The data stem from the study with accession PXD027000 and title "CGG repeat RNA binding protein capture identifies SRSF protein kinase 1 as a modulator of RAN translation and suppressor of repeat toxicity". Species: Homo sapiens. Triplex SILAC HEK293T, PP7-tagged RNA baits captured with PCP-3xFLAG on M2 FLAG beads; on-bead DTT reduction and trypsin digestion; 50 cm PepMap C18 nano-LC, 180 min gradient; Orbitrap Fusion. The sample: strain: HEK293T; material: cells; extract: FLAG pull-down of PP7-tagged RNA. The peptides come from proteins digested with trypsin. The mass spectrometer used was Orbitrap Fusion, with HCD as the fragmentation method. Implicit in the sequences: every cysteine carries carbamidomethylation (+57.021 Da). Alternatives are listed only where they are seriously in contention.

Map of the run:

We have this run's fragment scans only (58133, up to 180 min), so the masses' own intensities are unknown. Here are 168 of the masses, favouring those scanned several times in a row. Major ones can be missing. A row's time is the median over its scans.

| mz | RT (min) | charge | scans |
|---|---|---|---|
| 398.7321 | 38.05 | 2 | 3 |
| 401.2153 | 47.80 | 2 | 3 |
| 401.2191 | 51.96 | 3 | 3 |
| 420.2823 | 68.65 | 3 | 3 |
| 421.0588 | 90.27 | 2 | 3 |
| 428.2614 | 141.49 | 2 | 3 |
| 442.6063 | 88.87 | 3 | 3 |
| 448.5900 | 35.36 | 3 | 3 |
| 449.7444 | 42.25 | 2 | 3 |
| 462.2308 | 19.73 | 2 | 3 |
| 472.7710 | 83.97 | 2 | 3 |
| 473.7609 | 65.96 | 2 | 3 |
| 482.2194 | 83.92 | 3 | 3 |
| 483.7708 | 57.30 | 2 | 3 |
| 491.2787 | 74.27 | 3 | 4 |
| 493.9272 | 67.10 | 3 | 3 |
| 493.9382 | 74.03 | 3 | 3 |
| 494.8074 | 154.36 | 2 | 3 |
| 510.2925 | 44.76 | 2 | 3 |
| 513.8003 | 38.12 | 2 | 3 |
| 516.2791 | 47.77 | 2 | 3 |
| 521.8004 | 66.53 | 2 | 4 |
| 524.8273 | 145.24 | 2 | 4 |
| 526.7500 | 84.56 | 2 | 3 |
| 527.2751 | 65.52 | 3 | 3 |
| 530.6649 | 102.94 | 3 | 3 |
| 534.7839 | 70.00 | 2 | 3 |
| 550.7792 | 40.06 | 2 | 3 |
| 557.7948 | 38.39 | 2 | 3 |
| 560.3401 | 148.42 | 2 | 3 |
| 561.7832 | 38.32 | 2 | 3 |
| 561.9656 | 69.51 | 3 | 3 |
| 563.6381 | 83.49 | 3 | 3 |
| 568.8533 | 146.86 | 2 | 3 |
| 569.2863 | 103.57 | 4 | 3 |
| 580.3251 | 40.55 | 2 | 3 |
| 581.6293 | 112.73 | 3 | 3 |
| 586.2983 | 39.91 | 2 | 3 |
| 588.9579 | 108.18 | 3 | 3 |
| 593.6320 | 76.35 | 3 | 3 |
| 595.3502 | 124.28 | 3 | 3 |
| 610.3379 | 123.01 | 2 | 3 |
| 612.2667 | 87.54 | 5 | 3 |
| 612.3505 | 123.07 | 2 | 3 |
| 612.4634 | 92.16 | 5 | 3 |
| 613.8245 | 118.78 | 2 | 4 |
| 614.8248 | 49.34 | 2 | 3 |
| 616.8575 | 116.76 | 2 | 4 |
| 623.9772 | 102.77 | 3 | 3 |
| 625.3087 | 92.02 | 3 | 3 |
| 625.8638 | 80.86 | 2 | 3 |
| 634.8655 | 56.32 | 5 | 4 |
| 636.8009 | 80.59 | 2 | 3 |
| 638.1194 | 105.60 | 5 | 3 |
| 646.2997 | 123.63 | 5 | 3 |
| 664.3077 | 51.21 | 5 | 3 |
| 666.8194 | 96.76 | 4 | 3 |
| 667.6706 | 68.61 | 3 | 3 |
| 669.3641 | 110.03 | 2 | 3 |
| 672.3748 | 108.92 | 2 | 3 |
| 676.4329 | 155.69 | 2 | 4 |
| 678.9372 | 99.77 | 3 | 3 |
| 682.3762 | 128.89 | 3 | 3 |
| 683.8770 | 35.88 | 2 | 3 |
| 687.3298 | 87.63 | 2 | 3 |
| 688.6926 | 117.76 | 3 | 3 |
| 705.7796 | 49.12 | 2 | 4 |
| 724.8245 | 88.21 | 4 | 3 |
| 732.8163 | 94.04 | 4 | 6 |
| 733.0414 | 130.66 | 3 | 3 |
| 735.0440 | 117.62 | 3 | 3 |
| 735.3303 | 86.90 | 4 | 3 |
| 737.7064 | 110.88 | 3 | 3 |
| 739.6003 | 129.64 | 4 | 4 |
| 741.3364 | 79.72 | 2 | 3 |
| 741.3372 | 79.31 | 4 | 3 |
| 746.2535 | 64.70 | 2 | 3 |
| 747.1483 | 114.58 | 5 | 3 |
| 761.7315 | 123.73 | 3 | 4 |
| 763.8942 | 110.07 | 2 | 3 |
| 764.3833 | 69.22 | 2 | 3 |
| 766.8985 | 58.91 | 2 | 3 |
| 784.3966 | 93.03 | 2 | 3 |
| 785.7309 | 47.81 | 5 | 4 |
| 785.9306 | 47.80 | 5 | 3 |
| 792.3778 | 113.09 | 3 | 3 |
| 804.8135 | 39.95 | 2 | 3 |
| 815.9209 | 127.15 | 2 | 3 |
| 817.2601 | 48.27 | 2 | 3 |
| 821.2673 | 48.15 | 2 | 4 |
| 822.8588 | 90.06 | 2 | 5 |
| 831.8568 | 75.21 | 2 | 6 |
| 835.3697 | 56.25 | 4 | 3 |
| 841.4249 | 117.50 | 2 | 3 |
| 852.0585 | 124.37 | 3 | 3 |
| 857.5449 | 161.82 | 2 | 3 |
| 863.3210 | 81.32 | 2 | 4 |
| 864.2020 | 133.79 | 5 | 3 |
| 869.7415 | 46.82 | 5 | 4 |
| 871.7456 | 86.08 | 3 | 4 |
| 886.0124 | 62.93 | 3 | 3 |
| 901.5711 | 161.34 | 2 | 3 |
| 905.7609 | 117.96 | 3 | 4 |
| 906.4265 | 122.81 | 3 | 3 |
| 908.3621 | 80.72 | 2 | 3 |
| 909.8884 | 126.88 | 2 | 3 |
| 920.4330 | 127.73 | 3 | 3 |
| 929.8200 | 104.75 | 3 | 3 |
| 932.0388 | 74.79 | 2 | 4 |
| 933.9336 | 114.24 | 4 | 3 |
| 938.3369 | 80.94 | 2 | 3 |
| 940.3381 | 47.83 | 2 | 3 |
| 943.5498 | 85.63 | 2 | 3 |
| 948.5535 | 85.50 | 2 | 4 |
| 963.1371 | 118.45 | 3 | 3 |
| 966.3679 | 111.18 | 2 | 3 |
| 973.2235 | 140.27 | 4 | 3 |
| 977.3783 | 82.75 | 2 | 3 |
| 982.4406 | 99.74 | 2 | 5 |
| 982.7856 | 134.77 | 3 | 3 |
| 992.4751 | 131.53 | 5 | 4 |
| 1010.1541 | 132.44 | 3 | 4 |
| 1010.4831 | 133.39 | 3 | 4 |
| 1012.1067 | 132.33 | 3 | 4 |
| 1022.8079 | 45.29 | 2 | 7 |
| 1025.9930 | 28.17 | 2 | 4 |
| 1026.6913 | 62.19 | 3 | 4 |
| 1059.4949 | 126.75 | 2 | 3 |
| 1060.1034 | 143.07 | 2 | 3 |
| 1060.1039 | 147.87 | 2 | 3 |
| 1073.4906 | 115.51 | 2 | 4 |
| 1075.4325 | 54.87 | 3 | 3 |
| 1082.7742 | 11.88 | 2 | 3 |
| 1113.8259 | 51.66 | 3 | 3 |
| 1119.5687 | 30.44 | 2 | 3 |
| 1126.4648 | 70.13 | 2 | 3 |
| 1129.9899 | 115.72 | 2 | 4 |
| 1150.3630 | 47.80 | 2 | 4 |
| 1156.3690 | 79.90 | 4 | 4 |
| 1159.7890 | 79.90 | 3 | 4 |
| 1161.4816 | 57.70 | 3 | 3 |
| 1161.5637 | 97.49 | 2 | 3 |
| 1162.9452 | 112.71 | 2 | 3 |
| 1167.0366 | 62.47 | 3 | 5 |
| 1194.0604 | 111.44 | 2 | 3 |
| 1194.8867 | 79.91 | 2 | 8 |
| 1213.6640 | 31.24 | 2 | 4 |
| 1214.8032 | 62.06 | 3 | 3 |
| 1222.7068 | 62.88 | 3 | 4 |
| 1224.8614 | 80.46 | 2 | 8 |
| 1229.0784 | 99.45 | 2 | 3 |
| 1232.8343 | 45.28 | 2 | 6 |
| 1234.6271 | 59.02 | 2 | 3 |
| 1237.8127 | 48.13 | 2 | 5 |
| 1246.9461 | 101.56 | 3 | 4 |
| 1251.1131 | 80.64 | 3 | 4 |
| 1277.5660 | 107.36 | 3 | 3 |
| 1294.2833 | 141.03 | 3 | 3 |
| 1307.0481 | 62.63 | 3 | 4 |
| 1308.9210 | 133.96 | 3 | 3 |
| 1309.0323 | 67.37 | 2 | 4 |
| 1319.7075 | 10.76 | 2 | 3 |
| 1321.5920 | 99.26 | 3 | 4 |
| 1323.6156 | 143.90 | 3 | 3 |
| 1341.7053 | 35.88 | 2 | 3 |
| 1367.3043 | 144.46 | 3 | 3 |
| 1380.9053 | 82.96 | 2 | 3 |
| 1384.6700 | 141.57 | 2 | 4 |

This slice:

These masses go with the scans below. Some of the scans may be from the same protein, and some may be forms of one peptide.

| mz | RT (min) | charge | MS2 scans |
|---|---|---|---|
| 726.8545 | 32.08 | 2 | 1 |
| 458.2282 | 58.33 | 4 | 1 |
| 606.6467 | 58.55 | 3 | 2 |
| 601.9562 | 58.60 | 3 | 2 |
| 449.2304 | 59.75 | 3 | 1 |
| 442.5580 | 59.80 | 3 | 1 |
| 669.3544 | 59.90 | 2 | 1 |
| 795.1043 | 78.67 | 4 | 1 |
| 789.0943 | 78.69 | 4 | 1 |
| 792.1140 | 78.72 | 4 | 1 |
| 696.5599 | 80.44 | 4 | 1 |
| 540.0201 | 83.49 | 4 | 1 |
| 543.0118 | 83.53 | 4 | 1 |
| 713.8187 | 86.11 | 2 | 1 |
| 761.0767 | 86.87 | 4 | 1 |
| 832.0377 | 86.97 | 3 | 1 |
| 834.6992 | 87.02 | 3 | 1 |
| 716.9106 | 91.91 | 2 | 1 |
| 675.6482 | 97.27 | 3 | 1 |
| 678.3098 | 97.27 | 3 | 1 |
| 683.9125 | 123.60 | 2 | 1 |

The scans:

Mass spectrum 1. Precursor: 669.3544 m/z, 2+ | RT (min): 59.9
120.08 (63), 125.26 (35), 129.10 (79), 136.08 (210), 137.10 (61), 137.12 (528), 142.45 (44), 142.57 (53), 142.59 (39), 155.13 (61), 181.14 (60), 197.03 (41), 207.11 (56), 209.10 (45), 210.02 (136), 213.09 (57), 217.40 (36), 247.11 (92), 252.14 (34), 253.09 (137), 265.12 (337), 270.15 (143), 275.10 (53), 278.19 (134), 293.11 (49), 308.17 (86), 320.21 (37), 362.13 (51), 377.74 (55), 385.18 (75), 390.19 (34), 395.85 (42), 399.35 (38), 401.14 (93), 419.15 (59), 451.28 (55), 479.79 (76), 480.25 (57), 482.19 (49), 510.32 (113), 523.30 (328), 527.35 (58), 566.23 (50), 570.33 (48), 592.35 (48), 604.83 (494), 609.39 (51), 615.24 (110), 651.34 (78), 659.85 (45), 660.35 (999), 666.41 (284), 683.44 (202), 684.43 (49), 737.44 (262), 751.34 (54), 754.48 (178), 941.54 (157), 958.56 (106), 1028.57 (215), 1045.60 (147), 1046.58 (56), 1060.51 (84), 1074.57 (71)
Ion assignments:
precursor-H2O++	660.35
y11++	604.83
a2+	265.12
y10++	523.30
y6-NH3+	666.41
y7-NH3+	737.44
y10-NH3+	1028.57
immonium Y	136.08
y6+	683.44
y7+	754.48
y9-NH3+	941.54
y10+	1045.60
y2+	278.19
y4-NH3+	510.32
y9+	958.56
b10+	1060.51
y9++	479.79
immonium F	120.08
y1+	181.14
b4-H2O+	419.15
y4+	527.35
y7++	377.74
y8++	451.28
b2-H2O+	275.10
y5-NH3+	609.39
b3-H2O+	362.13
b5-H2O+	566.23
b2+	293.11
Proposed peptide: EYSGFAGVSR(+6.02)PR(+6.02)
Assignment confidence: almost certain
From: Bcl-2-associated transcription factor 1 (BCLAF1, Q9NYF8)

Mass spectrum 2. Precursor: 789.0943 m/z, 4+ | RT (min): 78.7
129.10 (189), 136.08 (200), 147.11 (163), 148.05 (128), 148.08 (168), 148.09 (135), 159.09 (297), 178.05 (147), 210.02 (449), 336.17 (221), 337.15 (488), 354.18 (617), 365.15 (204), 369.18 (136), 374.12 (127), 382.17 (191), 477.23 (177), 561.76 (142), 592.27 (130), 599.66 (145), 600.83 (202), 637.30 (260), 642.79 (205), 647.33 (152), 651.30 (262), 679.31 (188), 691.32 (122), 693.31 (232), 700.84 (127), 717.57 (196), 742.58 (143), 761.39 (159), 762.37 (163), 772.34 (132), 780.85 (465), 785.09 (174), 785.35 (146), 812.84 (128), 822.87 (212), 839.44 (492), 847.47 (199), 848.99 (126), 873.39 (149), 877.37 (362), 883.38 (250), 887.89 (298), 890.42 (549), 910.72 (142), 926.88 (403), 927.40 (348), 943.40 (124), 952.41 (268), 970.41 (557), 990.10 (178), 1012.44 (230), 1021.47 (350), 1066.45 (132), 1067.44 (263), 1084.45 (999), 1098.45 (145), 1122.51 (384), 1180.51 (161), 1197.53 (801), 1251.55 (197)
Ion assignments:
y7+	890.42
y15++	926.88
y9+	1122.51
y14++	877.37
y8+	1021.47
immonium W	159.09
b11++	651.30
b14++	822.87
b11-NH3++	642.79
immonium Y	136.08
y10+	1251.55
y1-H2O+	129.10
y1+	147.11
y6+	761.39
y5+	647.33
y7-NH3+	873.39
y25++++	742.58
y9++	561.76
y13++	812.84
internal EDE	374.12
b12++	700.84
b16-NH3++	943.40
Proposed peptide: WTHDKYQGDGIVEDEEETMENNEEKK
Assignment confidence: highly likely
From: Bcl-2-associated transcription factor 1 (BCLAF1, Q9NYF8)

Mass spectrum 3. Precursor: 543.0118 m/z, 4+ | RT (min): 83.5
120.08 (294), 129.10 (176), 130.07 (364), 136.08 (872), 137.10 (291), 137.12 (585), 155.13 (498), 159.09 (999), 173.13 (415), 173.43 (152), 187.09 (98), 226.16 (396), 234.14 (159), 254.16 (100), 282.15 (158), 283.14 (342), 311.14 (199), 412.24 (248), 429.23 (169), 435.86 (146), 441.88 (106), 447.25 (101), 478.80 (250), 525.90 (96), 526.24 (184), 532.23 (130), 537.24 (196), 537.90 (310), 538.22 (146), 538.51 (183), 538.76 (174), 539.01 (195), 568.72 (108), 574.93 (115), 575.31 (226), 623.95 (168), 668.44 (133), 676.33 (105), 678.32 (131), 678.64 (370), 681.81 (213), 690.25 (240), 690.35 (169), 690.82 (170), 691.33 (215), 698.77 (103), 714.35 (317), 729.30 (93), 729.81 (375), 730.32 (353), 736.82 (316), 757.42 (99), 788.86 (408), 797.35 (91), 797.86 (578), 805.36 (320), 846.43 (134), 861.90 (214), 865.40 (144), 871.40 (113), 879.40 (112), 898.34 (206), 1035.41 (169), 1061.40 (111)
Ion assignments:
immonium W	159.09
immonium Y	136.08
y1-H2O+	137.12
b13++	797.86
y1+	155.13
b13-H2O++	788.86
y2+	226.16
internal YF-CO	283.14
y13++	805.36
y12++	736.82
immonium F	120.08
y3+	412.24
y4+	575.31
y14++	861.90
b11-H2O++	681.81
internal YF	311.14
y13+++	537.24
precursor-NH3++++ iso1	539.01
precursor-H2O++++	538.51
precursor-NH3++++	538.76
b11++	690.82
y15+++	623.95
y7+	846.43
y16+++	678.32
y14+++	574.93
b14++	879.40
b10+++	441.88
b3+	447.25
Proposed peptide: K(+8.01)YFLHDDR(+10.01)DDGVDYWAK(+8.01)
Assignment confidence: almost certain
From: Bcl-2-associated transcription factor 1 (BCLAF1, Q9NYF8)

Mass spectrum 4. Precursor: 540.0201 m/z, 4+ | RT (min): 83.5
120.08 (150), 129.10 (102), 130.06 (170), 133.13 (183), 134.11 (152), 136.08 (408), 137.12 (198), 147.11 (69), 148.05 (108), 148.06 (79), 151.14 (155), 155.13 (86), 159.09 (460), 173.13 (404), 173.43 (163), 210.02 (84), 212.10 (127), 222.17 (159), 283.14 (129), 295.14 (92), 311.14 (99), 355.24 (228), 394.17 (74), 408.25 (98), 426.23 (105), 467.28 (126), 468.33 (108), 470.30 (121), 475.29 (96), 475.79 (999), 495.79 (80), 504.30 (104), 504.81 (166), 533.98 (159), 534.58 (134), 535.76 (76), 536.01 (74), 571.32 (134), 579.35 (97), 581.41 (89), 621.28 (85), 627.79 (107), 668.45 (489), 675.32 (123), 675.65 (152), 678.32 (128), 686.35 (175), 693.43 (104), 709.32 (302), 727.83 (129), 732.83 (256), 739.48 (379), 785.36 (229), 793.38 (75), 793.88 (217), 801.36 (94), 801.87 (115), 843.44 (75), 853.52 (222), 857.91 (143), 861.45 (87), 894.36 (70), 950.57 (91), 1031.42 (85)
Ion assignments:
immonium W	159.09
immonium Y	136.08
y12++	732.83
b13-NH3++	785.36
b13++	793.88
y1-H2O+	133.13
y5+	686.35
y2+	222.17
y1+	151.14
y16+++	675.65
y1-NH3+	134.11
immonium F	120.08
y14++	857.91
y13+++	534.58
y4+	571.32
b11-NH3++	678.32
y11++	675.32
b3-NH3+	426.23
y3+	408.25
y13++	801.36
precursor-NH3++++	535.76
precursor-NH3++++ iso1	536.01
Proposed peptide: K(+4.03)YFLHDDR(+6.02)DDGVDYWAK(+4.03)
Assignment confidence: almost certain
From: Bcl-2-associated transcription factor 1 (BCLAF1, Q9NYF8)

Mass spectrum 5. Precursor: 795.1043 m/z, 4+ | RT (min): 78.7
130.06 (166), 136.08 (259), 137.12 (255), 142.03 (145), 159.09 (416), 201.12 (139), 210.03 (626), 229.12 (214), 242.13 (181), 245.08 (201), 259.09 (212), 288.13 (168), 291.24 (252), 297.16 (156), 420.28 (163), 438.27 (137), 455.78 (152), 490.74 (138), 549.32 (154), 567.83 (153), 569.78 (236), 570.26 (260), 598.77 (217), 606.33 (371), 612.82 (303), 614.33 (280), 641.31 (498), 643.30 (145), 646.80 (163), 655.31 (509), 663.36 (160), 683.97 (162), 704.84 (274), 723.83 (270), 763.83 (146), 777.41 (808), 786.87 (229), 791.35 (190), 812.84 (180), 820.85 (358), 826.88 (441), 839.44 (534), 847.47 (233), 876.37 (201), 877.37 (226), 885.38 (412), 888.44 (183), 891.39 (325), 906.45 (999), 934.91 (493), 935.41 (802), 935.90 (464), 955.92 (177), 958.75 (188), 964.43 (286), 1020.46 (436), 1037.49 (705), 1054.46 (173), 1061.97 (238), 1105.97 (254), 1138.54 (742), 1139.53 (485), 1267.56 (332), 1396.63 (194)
Ion assignments:
y7+	906.45
y6+	777.41
y15++ iso1	935.41
y9+	1138.54
y8+	1037.49
b11++	655.31
y15++	934.91
b14++	826.88
b17++	1020.46
immonium W	159.09
y14++	885.38
y13++	820.85
y10+	1267.56
b15++	891.39
b12++	704.84
b9++	570.26
immonium Y	136.08
y1-H2O+	137.12
y19++	1105.97
y2+	291.24
b18-H2O++	1061.97
y9++	569.78
b10++	598.77
internal VE	229.12
internal EE	259.09
y14-H2O++	876.37
internal ED	245.08
y11+	1396.63
y7-H2O+	888.44
b16++	955.92
b2+	288.13
y3+	420.28
b11-NH3++	646.80
y5+	663.36
y4+	549.32
internal VE-CO	201.12
Proposed peptide: WTHDK(+8.01)YQGDGIVEDEEETMENNEEK(+8.01)K(+8.01)
Assignment confidence: almost certain
From: Bcl-2-associated transcription factor 1 (BCLAF1, Q9NYF8)

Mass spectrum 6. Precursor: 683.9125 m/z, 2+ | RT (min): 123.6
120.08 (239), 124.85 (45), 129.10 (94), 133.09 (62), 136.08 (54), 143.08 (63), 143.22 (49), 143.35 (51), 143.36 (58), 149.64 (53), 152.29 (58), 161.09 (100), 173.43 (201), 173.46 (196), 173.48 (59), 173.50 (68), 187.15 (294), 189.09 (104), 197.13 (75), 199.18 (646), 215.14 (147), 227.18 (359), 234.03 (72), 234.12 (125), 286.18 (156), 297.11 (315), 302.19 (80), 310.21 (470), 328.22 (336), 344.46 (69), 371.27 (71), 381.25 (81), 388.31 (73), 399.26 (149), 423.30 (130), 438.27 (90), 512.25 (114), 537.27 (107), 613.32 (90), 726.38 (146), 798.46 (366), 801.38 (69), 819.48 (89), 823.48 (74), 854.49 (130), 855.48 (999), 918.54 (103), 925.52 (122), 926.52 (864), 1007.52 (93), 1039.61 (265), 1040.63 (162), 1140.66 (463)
Ion assignments:
y8+	855.48
y9+	926.52
a2+	199.18
b3-H2O+	310.21
y11+	1140.66
y7+	798.46
b2+	227.18
b3+	328.22
internal IT-CO	187.15
y10+	1039.61
immonium F	120.08
internal TLA	286.18
internal ITLA	399.26
internal IT	215.14
b4-H2O+	423.30
y2+	302.19
internal IT-H2O	197.13
Proposed peptide: IITLAGPTNAIFK(+8.01)
Assignment confidence: almost certain
From: Poly(rC)-binding protein 2 (PCBP2, Q15366)

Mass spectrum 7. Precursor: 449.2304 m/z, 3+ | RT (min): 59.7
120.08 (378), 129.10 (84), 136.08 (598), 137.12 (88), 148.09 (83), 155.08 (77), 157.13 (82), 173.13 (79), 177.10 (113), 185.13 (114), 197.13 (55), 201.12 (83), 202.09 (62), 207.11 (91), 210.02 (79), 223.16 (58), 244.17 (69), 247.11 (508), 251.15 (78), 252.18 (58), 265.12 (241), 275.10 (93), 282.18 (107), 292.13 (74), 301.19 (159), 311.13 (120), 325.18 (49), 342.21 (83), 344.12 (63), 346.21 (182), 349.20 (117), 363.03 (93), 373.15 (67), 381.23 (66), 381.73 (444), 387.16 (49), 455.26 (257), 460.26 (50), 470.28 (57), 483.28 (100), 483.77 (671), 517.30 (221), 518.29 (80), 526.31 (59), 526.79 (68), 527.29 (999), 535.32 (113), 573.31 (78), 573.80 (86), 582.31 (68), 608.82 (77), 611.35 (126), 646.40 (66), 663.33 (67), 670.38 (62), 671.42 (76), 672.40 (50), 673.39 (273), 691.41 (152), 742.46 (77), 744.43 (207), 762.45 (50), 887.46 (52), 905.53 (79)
Compared with scan 1, this peptide measures about 7.98 Da heavier. Moved by the same mass, divided by the ion's charge: that scan's y4+ to 535.32, y6+ to 691.41, y7+ to 762.45, y7++ to 381.73, y8++ to 455.26.
Ion assignments:
y10++	527.29
y9++	483.77
immonium Y	136.08
y7++	381.73
immonium F	120.08
y8++	455.26
a2+	265.12
y6++	346.21
y6+	691.41
y1+	185.13
y4+	535.32
y2+	282.18
b2-H2O+	275.10
y11++	608.82
internal SGF	292.13
y7+	762.45
Proposed peptide: EYSGFAGVSR(+10.01)PR(+10.01)
Assignment confidence: almost certain
From: Bcl-2-associated transcription factor 1 (BCLAF1, Q9NYF8)

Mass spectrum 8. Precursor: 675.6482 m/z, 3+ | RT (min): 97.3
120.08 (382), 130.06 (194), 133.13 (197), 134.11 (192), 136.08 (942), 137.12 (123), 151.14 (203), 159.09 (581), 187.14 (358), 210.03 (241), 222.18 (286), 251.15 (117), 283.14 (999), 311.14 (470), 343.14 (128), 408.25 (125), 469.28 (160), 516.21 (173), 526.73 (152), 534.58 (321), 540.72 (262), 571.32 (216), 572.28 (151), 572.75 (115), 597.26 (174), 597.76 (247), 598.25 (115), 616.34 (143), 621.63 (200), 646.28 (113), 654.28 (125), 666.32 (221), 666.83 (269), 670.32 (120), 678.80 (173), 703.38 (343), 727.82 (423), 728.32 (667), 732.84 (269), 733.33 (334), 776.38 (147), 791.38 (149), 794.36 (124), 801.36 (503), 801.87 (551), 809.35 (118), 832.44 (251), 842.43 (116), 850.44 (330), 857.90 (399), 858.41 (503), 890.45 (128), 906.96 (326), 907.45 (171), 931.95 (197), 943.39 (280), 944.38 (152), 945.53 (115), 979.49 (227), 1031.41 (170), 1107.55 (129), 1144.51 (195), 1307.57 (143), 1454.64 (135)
Relative to scan 4, the neutral mass is about 132.13 Da lighter. Recurring here: that scan's y1+, y2+, y3+, y4+, y12++, y13++, y13+++ and y14++. Moved by the same mass, divided by the ion's charge: scan 4's b13++ to 727.82 (b12++ here).
Ion assignments:
a2+	283.14
immonium Y	136.08
b12++ iso1	728.32
immonium W	159.09
y13++ iso1	801.87
y13++	801.36
y14++ iso1	858.41
b2+	311.14
b12++	727.82
y14++	857.90
immonium F	120.08
y13+++	534.58
y2+	222.18
y11-H2O++ iso1	666.83
y12++	732.84
y11-H2O++	666.32
y4+	571.32
y1+	151.14
y1-H2O+	133.13
y1-NH3+	134.11
b12+	1454.64
y3+	408.25
b13++	809.35
y7+	842.43
Proposed peptide: YFLHDDR(+6.02)DDGVDYWAK(+4.03)
Assignment confidence: almost certain
From: Bcl-2-associated transcription factor 1 (BCLAF1, Q9NYF8)

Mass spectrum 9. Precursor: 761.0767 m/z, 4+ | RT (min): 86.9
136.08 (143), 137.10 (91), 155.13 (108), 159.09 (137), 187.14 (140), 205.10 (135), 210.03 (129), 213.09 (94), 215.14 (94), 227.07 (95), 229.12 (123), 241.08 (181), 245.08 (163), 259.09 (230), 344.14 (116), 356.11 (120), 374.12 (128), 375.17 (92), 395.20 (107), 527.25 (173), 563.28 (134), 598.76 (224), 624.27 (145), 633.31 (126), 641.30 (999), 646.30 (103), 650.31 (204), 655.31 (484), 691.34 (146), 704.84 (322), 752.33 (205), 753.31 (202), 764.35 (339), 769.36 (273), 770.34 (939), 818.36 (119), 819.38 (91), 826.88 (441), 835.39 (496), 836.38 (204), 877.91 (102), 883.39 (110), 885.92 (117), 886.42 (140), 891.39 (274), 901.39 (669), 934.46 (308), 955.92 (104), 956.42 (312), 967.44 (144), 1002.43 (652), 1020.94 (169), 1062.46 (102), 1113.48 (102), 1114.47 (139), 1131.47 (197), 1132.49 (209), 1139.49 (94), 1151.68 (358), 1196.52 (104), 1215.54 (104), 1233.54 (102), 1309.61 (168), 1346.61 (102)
Compared with scan 5, the neutral mass is about 136.11 Da lighter. The peaks in common include scan 5's b10++, b11++, b12++, b14++, b15++ and b16++. Moved by the same mass: that scan's y2+ to 155.13 (y1+ here), y5+ to 527.25 (y4+ here), y6+ to 641.30 (y5+ here), y7+ to 770.34 (y6+ here), y8+ to 901.39 (y7+ here).
Ion assignments:
y5+	641.30
y6+	770.34
y7+	901.39
y8+	1002.43
b11++	655.31
b14++	826.88
b12++	704.84
b15++	891.39
b13++	769.36
internal EE	259.09
b10++	598.76
y6-H2O+	752.33
y6-NH3+	753.31
y9+	1131.47
internal EE-H2O	241.08
y4+	527.25
b11+	1309.61
internal ED	245.08
y5-NH3+	624.27
b7+	967.44
immonium Y	136.08
immonium W	159.09
internal EDE	374.12
internal VE	229.12
internal EDE-H2O	356.11
b14-NH3++	818.36
internal VED	344.14
y1+	155.13
y3-H2O+	395.20
b10+	1196.52
b16++	955.92
b11-H2O++	646.30
b18-NH3++	1062.46
y9-H2O+	1113.48
internal ED-H2O	227.07
b9+	1139.49
Proposed peptide: WTHDK(+8.01)YQGDGIVEDEEETMENNEEK(+8.01)
Assignment confidence: almost certain
From: Bcl-2-associated transcription factor 1 (BCLAF1, Q9NYF8)

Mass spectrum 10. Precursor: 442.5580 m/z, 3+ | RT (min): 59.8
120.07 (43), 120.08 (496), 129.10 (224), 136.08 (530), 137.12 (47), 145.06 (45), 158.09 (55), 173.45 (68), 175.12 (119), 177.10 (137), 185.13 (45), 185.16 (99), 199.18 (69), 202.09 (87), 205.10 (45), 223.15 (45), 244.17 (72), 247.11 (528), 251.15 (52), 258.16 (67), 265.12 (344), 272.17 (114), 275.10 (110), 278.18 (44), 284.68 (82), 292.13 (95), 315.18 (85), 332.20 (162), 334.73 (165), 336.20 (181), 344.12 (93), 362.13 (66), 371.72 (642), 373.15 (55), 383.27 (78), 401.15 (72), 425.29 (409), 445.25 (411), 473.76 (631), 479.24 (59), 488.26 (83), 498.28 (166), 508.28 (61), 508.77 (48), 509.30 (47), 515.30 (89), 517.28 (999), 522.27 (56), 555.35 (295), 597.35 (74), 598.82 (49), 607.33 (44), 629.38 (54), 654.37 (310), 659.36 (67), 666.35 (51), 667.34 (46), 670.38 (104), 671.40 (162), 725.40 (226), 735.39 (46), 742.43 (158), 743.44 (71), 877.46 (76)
Compared with scan 1, the neutral mass is about 12.04 Da lighter. Shifted by that mass, divided by the ion's charge: scan 1's y4+ to 515.30, y6+ to 671.40, y7+ to 742.43, y7++ to 371.72, y8++ to 445.25.
Ion assignments:
y10++	517.28
y7++	371.72
y9++	473.76
immonium Y	136.08
immonium F	120.08
y8++	445.25
a2+	265.12
y6-NH3+	654.37
y7-NH3+	725.40
y6++	336.20
y4-NH3+	498.28
y6+	671.40
y7+	742.43
internal GF-CO	177.10
y1+	175.12
y2+	272.17
b2-H2O+	275.10
internal SGF	292.13
y4+	515.30
y5-NH3+	597.35
y4++	258.16
b3-H2O+	362.13
y10-H2O++	508.28
y1-NH3+	158.09
y11++	598.82
y10-NH3++	508.77
internal GF	205.10
internal SG	145.06
Proposed peptide: EYSGFAGVSRPR
Assignment confidence: almost certain
From: Bcl-2-associated transcription factor 1 (BCLAF1, Q9NYF8)

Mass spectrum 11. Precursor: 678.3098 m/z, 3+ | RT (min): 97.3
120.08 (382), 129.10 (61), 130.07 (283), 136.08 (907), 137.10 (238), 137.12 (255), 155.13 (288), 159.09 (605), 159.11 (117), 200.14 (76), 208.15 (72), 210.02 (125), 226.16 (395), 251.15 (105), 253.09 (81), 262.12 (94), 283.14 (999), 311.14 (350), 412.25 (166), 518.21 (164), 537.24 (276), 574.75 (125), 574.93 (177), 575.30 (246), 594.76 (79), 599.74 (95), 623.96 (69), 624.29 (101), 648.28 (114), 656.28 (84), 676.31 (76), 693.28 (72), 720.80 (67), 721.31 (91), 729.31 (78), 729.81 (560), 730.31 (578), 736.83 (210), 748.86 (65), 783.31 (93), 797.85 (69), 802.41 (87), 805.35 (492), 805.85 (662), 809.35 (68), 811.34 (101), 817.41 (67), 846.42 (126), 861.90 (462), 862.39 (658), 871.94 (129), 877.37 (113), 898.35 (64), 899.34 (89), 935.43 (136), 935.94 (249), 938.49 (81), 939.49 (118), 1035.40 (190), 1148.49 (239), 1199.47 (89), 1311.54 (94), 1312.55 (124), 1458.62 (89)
Compared with scan 3, the neutral mass is about 136.11 Da lighter. Recurring here: that scan's y4+, y7+, y12++, y13++, y13+++, y14++, y14+++ and y15+++. Moved by the same mass, divided by the ion's charge: scan 3's b3+ to 311.14 (b2+ here), b13++ to 729.81 (b12++ here), b14++ to 811.34 (b13++ here).
Ion assignments:
a2+	283.14
immonium Y	136.08
y13++ iso1	805.85
y14++ iso1	862.39
immonium W	159.09
b12++ iso1	730.31
b12++	729.81
y13++	805.35
y14++	861.90
y2+	226.16
immonium F	120.08
b2+	311.14
y1+	155.13
y13+++	537.24
y1-H2O+	137.12
y15++ iso1	935.94
y4+	575.30
y12++	736.83
y14+++	574.93
y3+	412.25
y15++	935.43
y7+	846.42
internal LH	251.15
y15+++ iso1	624.29
b13++	811.34
b12-NH3++	721.31
b12+	1458.62
internal HD	253.09
b5+	676.31
y2-H2O+	208.15
y15+++	623.96
b12-H2O++	720.80
Proposed peptide: YFLHDDR(+10.01)DDGVDYWAK(+8.01)
Assignment confidence: almost certain
From: Bcl-2-associated transcription factor 1 (BCLAF1, Q9NYF8)

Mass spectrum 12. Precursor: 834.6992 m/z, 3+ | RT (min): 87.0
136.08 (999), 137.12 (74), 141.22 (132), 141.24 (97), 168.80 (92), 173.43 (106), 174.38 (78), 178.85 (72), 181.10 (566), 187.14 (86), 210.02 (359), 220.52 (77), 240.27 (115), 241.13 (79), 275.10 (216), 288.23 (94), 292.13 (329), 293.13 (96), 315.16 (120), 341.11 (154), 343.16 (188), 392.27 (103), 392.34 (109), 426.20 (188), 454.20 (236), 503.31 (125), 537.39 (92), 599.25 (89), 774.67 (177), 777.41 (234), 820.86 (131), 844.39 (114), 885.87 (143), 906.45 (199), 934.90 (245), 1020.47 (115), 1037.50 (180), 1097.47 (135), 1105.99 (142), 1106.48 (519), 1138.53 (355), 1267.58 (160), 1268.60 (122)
Relative to scan 5, the neutral mass is about 675.31 Da lighter. The peaks in common include scan 5's y6+, y7+, y8+, y9+, y10+, y13++, y15++ and y19++.
Ion assignments:
immonium Y	136.08
y9+	1138.53
b2+	292.13
y15++	934.90
y6+	777.41
b2-NH3+	275.10
y7+	906.45
internal GDGI	343.16
y8+	1037.50
y10+	1267.58
y19++	1105.99
y19-NH3++	1097.47
y13++	820.86
y8-NH3+	1020.47
b8-H2O+	844.39
y1-H2O+	137.12
Proposed peptide: YQGDGIVEDEEETMENNEEK(+8.01)K(+8.01)
Assignment confidence: highly likely
From: Bcl-2-associated transcription factor 1 (BCLAF1, Q9NYF8)

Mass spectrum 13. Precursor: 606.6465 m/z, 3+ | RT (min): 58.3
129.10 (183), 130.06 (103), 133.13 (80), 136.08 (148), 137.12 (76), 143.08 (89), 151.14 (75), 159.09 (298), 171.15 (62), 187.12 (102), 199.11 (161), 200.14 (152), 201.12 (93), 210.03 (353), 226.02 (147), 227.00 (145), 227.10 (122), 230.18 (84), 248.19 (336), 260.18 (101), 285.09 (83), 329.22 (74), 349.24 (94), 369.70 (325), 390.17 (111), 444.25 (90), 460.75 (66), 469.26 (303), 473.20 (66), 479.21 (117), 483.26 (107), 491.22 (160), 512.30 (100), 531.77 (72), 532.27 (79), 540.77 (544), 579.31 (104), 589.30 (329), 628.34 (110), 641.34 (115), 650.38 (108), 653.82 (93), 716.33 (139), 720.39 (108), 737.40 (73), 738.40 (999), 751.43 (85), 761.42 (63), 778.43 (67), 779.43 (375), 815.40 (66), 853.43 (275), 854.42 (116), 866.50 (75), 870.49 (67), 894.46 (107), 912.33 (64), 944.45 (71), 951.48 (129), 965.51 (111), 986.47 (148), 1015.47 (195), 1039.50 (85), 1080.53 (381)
Ion assignments:
y6+	738.40
b8++	540.77
b8+	1080.53
b6+	779.43
y2+	248.19
b9++	589.30
y6++	369.70
immonium W	159.09
y7+	853.43
internal TP	199.11
immonium Y	136.08
internal PE	227.10
y5+	641.34
internal PEY	390.17
b7+	965.51
y6-H2O+	720.39
b5+	650.38
b7++	483.26
b2+	260.18
y4+	512.30
y3+	349.24
b10++	653.82
y8+	1039.50
a6+	751.43
y2-H2O+	230.18
y1-H2O+	133.13
b8-H2O++ iso1	532.27
y1+	151.14
b8-H2O++	531.77
b6-H2O+	761.42
Proposed peptide: R(+6.02)PK(+4.03)EEEWDPEYTPK(+4.03)
Assignment confidence: almost certain
From: Bcl-2-associated transcription factor 1 (BCLAF1, Q9NYF8)

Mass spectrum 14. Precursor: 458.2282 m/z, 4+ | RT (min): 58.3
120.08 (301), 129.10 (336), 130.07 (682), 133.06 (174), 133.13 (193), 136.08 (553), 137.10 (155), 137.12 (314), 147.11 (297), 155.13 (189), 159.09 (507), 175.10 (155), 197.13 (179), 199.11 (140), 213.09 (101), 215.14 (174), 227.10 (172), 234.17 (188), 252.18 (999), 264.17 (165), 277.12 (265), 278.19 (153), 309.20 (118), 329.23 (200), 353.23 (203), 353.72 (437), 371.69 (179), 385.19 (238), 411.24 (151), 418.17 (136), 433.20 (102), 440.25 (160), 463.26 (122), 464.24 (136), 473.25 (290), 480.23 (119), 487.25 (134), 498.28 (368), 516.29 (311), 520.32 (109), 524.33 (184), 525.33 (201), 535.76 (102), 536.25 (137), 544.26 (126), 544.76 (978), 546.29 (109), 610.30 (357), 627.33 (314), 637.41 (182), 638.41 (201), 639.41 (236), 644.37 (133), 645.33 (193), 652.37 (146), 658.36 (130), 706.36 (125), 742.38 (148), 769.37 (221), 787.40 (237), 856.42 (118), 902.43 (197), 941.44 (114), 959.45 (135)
Ion assignments:
y2+	252.18
b8++	544.76
immonium Y	136.08
immonium W	159.09
y4-H2O+	498.28
y1-H2O+	137.12
y5-H2O+	627.33
y4+	516.29
b6+	787.40
y3+	353.23
y5+	645.33
y1+	155.13
y2-H2O+	234.17
y6++	371.69
b2+	264.17
y6+	742.38
b8-NH3++	536.25
b7++	487.25
b5+	658.36
b8-H2O++	535.76
Proposed peptide: R(+10.01)PK(+8.01)EEEWDPEYTPK(+8.01)
Assignment confidence: almost certain
From: Bcl-2-associated transcription factor 1 (BCLAF1, Q9NYF8)

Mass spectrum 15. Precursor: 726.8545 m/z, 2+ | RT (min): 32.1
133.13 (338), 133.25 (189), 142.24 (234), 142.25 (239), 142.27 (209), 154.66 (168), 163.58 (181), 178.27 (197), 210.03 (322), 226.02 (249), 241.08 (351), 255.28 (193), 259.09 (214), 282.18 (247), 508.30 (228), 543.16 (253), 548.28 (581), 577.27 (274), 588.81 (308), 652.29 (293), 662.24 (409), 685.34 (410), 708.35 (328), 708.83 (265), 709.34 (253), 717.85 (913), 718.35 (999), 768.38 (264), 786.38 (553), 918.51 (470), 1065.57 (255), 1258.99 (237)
Ion assignments:
precursor-NH3++	718.35
precursor-H2O++	717.85
y4+	548.28
y6+	786.38
y7+	918.51
y5+	685.34
b2-H2O+	241.08
y1-H2O+	133.13
y9-H2O++	588.81
b9-H2O++	577.27
b6+	768.38
y8+	1065.57
y2+	282.18
b2+	259.09
Proposed peptide: EEEFK(+4.03)THHEMK(+4.03)
Assignment confidence: almost certain
From: Bcl-2-associated transcription factor 1 (BCLAF1, Q9NYF8)

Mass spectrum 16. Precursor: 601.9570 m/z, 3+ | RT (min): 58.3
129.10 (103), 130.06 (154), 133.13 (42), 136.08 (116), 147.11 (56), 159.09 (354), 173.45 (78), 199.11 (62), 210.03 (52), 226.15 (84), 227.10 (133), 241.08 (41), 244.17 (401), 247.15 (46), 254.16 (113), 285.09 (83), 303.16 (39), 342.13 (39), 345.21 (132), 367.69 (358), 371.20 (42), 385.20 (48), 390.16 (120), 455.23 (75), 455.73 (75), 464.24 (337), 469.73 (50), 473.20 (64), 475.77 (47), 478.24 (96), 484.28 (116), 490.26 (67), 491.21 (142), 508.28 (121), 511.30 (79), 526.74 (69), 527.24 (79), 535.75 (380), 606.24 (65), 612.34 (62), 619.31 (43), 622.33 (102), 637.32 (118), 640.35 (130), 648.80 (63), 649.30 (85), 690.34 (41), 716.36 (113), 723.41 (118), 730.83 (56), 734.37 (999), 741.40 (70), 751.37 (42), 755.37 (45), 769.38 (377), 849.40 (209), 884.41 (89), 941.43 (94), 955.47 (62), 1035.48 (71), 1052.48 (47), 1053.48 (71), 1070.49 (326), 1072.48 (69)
Ion assignments:
y6+	734.37
y2+	244.17
b8++	535.75
b6+	769.38
y6++	367.69
immonium W	159.09
b8+	1070.49
y7+	849.40
internal PE	227.10
y3+	345.21
b5+	640.35
y4+	508.28
internal PEY	390.16
y5+	637.32
immonium Y	136.08
y6-H2O+	716.36
b2+	254.16
y1-H2O+	129.10
b5-H2O+	622.33
b7++	478.24
b10++ iso1	649.30
y2-H2O+	226.15
b4+	511.30
b8-H2O++ iso1	527.24
y8+	1035.48
b8-H2O++	526.74
y4-H2O+	490.26
b10++	648.80
b7+	955.47
internal TP	199.11
y1+	147.11
b7-NH3++	469.73
b6++	385.20
b8-H2O+	1052.48
b4-H2O++	247.15
y5-H2O+	619.31
b6-H2O+	751.37
internal DPE	342.13
Proposed peptide: RPKEEEWDPEYTPK
Assignment confidence: almost certain
From: Bcl-2-associated transcription factor 1 (BCLAF1, Q9NYF8)

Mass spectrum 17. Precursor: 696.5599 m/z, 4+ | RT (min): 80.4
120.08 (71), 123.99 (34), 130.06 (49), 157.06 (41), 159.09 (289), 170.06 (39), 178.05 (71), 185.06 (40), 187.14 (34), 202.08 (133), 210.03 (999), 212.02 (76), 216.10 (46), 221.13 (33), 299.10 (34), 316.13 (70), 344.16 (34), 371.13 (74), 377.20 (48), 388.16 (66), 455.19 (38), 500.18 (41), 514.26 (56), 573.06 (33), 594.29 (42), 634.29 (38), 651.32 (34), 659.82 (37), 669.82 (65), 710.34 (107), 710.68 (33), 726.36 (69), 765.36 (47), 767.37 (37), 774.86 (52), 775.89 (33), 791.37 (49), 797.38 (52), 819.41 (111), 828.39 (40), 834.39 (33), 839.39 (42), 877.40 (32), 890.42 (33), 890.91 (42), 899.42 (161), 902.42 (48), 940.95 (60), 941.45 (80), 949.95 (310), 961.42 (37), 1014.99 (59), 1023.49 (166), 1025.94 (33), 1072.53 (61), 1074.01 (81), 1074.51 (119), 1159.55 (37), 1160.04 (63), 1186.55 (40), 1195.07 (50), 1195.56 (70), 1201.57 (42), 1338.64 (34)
Ion assignments:
y11++	710.34
y12++	774.86
y13++	839.39
y9++	594.29
b6+	634.29
y10++	659.82
y15++	961.42
y16++	1025.94
Proposed peptide: YQGDGIVEDEEETMENNEEK(+8.01)K(+8.01)DR(+10.01)
Assignment confidence: highly likely
From: Bcl-2-associated transcription factor 1 (BCLAF1, Q9NYF8)

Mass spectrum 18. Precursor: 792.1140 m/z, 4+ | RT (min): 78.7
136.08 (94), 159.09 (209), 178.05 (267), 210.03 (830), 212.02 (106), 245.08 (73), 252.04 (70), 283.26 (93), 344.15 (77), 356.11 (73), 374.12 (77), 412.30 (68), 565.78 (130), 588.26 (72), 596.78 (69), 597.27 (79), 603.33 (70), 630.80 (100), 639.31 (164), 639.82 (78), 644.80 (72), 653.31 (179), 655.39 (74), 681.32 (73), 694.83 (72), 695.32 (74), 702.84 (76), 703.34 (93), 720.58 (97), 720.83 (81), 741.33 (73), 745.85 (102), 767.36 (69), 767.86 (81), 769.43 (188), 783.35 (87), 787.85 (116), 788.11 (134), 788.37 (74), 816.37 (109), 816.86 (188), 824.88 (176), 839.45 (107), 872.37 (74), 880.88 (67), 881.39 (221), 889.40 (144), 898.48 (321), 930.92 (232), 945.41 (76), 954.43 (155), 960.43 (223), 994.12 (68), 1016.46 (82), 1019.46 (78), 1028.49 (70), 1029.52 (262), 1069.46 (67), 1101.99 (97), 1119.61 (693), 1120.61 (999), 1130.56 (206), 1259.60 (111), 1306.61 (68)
Ion assignments:
y7+	898.48
y8+	1029.52
y15++	930.92
y14++	881.39
immonium W	159.09
y9+	1130.56
y13++	816.86
y6+	769.43
b11++	653.31
b14++	824.88
b15++	889.40
precursor-NH3++++ iso1	788.11
y9++	565.78
precursor-NH3++++	787.85
y10+	1259.60
b14-NH3++	816.37
y19++	1101.99
immonium Y	136.08
y2+	283.26
b12++ iso1	703.34
b13++ iso1	767.86
internal EDE	374.12
b16-NH3++	945.41
b12++	702.84
y14-H2O++	872.37
y5+	655.39
internal EDE-H2O	356.11
internal ED	245.08
y11++	694.83
b10-NH3++	588.26
b11-NH3++	644.80
b10++	596.78
b13++	767.36
y3+	412.30
b15-NH3++	880.88
Proposed peptide: WTHDK(+4.03)YQGDGIVEDEEETMENNEEK(+4.03)K(+4.03)
Assignment confidence: almost certain
From: Bcl-2-associated transcription factor 1 (BCLAF1, Q9NYF8)

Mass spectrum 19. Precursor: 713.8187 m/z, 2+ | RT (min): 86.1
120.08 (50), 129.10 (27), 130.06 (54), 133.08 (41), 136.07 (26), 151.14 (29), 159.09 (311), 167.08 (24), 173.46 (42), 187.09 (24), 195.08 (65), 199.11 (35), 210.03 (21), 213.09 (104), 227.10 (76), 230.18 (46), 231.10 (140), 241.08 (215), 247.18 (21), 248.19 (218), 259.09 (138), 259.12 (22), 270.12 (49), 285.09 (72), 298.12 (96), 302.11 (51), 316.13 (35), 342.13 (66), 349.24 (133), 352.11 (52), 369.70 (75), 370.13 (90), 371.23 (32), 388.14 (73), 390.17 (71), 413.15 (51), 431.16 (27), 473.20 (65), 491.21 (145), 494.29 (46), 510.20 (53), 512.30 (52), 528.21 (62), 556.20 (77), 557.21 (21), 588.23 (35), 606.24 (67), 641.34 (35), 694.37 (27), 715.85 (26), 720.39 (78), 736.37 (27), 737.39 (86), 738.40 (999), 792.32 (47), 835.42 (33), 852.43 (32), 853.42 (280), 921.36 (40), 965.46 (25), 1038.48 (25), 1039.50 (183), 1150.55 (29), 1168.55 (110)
Against scan 13, the neutral mass is about 391.29 Da lighter. Recurring here: that scan's y2+, y3+, y4+, y5+, y6+, y6++, y7+ and y8+. Moved by the same mass: scan 13's b5+ to 259.09 (b2+ here), b6+ to 388.14 (b3+ here).
Ion assignments:
y6+	738.40
immonium W	159.09
y7+	853.42
y2+	248.19
b2-H2O+	241.08
y8+	1039.50
internal PEYT	491.21
a2+	231.10
b2+	259.09
y3+	349.24
y9+	1168.55
internal DP	213.09
b3-H2O+	370.13
y6-H2O+	720.39
b4-H2O+	556.20
internal PE	227.10
y6++	369.70
b3+	388.14
internal PEY	390.17
internal DPE	342.13
internal EWDP	528.21
y4+	512.30
internal EWD-H2O	413.15
internal WD	302.11
y2-H2O+	230.18
y4-H2O+	494.29
internal TP	199.11
y5+	641.34
y7-H2O+	835.42
y1+	151.14
internal EWD	431.16
immonium Y	136.07
Proposed peptide: EEEWDPEYTPK(+4.03)
Assignment confidence: almost certain
From: Bcl-2-associated transcription factor 1 (BCLAF1, Q9NYF8) (or a close relative)

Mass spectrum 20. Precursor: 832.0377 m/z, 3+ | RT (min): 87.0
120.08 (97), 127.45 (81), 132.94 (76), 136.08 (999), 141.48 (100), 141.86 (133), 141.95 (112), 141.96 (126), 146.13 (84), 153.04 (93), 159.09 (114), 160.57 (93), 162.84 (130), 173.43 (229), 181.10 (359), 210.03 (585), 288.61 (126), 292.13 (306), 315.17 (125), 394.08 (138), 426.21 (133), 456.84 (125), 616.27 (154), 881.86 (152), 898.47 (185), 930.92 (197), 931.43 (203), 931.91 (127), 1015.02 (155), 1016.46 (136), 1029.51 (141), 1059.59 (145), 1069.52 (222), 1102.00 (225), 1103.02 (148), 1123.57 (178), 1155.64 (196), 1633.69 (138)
Against scan 18, this peptide measures about 671.34 Da lighter. Recurring here: scan 18's y7+, y8+, y15++ and y19++.
Ion assignments:
immonium Y	136.08
b2+	292.13
y19++	1102.00
y15++	930.92
y7+	898.47
b6-H2O+	616.27
y8+	1029.51
Proposed peptide: YQGDGIVEDEEETMENNEEK(+4.03)K(+4.03)
Assignment confidence: about even
From: Bcl-2-associated transcription factor 1 (BCLAF1, Q9NYF8), if the peptide is right

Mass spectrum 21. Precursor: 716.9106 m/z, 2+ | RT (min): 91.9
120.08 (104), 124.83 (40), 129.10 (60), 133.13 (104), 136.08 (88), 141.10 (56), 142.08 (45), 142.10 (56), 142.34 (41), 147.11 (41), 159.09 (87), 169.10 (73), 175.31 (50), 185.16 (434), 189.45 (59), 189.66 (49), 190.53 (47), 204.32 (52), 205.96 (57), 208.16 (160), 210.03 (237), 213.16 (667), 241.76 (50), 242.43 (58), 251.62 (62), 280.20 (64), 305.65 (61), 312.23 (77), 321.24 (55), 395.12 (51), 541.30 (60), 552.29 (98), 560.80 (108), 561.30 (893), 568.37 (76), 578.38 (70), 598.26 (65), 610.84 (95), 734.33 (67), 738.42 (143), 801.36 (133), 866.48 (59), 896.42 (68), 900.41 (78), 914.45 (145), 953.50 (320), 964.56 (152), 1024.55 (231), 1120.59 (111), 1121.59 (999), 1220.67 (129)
Ion assignments:
y11+	1121.59
y11++	561.30
b2+	213.16
a2+	185.16
y9+	953.50
y10+	1024.55
y2+	208.16
y7+	738.42
y12+	1220.67
y1-H2O+	133.13
y11-H2O++	552.29
y12++	610.84
b3+	312.23
internal PA	169.10
y6+	578.38
y8+	866.48
internal PA-CO	141.10
y3+	321.24
Proposed peptide: LVVPASQCGSLIGK(+4.03)
Assignment confidence: almost certain
From: Poly(rC)-binding protein 2 (PCBP2, Q15366) (or a close relative)

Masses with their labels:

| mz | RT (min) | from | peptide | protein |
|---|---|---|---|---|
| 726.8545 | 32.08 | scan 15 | EEEFK(+4.03)THHEMK(+4.03) | BCLAF1 |
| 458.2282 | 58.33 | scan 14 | R(+10.01)PK(+8.01)EEEWDPEYTPK(+8.01) | BCLAF1 |
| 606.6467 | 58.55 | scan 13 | R(+6.02)PK(+4.03)EEEWDPEYTPK(+4.03) | BCLAF1 |
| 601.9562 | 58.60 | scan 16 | RPKEEEWDPEYTPK | BCLAF1 |
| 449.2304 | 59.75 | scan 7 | EYSGFAGVSR(+10.01)PR(+10.01) | BCLAF1 |
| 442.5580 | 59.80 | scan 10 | EYSGFAGVSRPR | BCLAF1 |
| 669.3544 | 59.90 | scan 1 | EYSGFAGVSR(+6.02)PR(+6.02) | BCLAF1 |
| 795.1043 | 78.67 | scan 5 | WTHDK(+8.01)YQGDGIVEDEEETMENNEEK(+8.01)K(+8.01) | BCLAF1 |
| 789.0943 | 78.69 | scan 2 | WTHDKYQGDGIVEDEEETMENNEEKK | BCLAF1 |
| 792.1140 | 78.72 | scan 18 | WTHDK(+4.03)YQGDGIVEDEEETMENNEEK(+4.03)K(+4.03) | BCLAF1 |
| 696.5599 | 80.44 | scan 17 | YQGDGIVEDEEETMENNEEK(+8.01)K(+8.01)DR(+10.01) | BCLAF1 |
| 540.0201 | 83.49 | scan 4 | K(+4.03)YFLHDDR(+6.02)DDGVDYWAK(+4.03) | BCLAF1 |
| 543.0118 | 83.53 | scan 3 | K(+8.01)YFLHDDR(+10.01)DDGVDYWAK(+8.01) | BCLAF1 |
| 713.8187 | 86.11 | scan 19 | EEEWDPEYTPK(+4.03) | BCLAF1 (or a close relative) |
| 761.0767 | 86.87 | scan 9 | WTHDK(+8.01)YQGDGIVEDEEETMENNEEK(+8.01) | BCLAF1 |
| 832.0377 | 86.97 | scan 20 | YQGDGIVEDEEETMENNEEK(+4.03)K(+4.03) (uncertain) | BCLAF1, if the peptide is right |
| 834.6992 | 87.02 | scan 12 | YQGDGIVEDEEETMENNEEK(+8.01)K(+8.01) | BCLAF1 |
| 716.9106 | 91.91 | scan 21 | LVVPASQCGSLIGK(+4.03) | PCBP2 (or a close relative) |
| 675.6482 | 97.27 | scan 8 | YFLHDDR(+6.02)DDGVDYWAK(+4.03) | BCLAF1 |
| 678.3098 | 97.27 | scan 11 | YFLHDDR(+10.01)DDGVDYWAK(+8.01) | BCLAF1 |
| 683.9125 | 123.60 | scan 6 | IITLAGPTNAIFK(+8.01) | PCBP2 |

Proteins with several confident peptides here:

- Scans 1, 2, 3, 4, 5, 7, 8, 9, 10, 11, 12, 13, 14, 15, 16, 17, 18 and 19: 10 peptides of Bcl-2-associated transcription factor 1 (BCLAF1, Q9NYF8). These scans cover residues 774-796, 829-842, 845-861 and 887-914 of its 920 residues. 1 of the peptides could also come from a close relative. Scan 20 may belong here too.
- Scans 6 and 21: 2 peptides of Poly(rC)-binding protein 2 (PCBP2, Q15366). These scans cover residues 58-70 and 102-115 of its 365 residues. 1 of the peptides could also come from a close relative.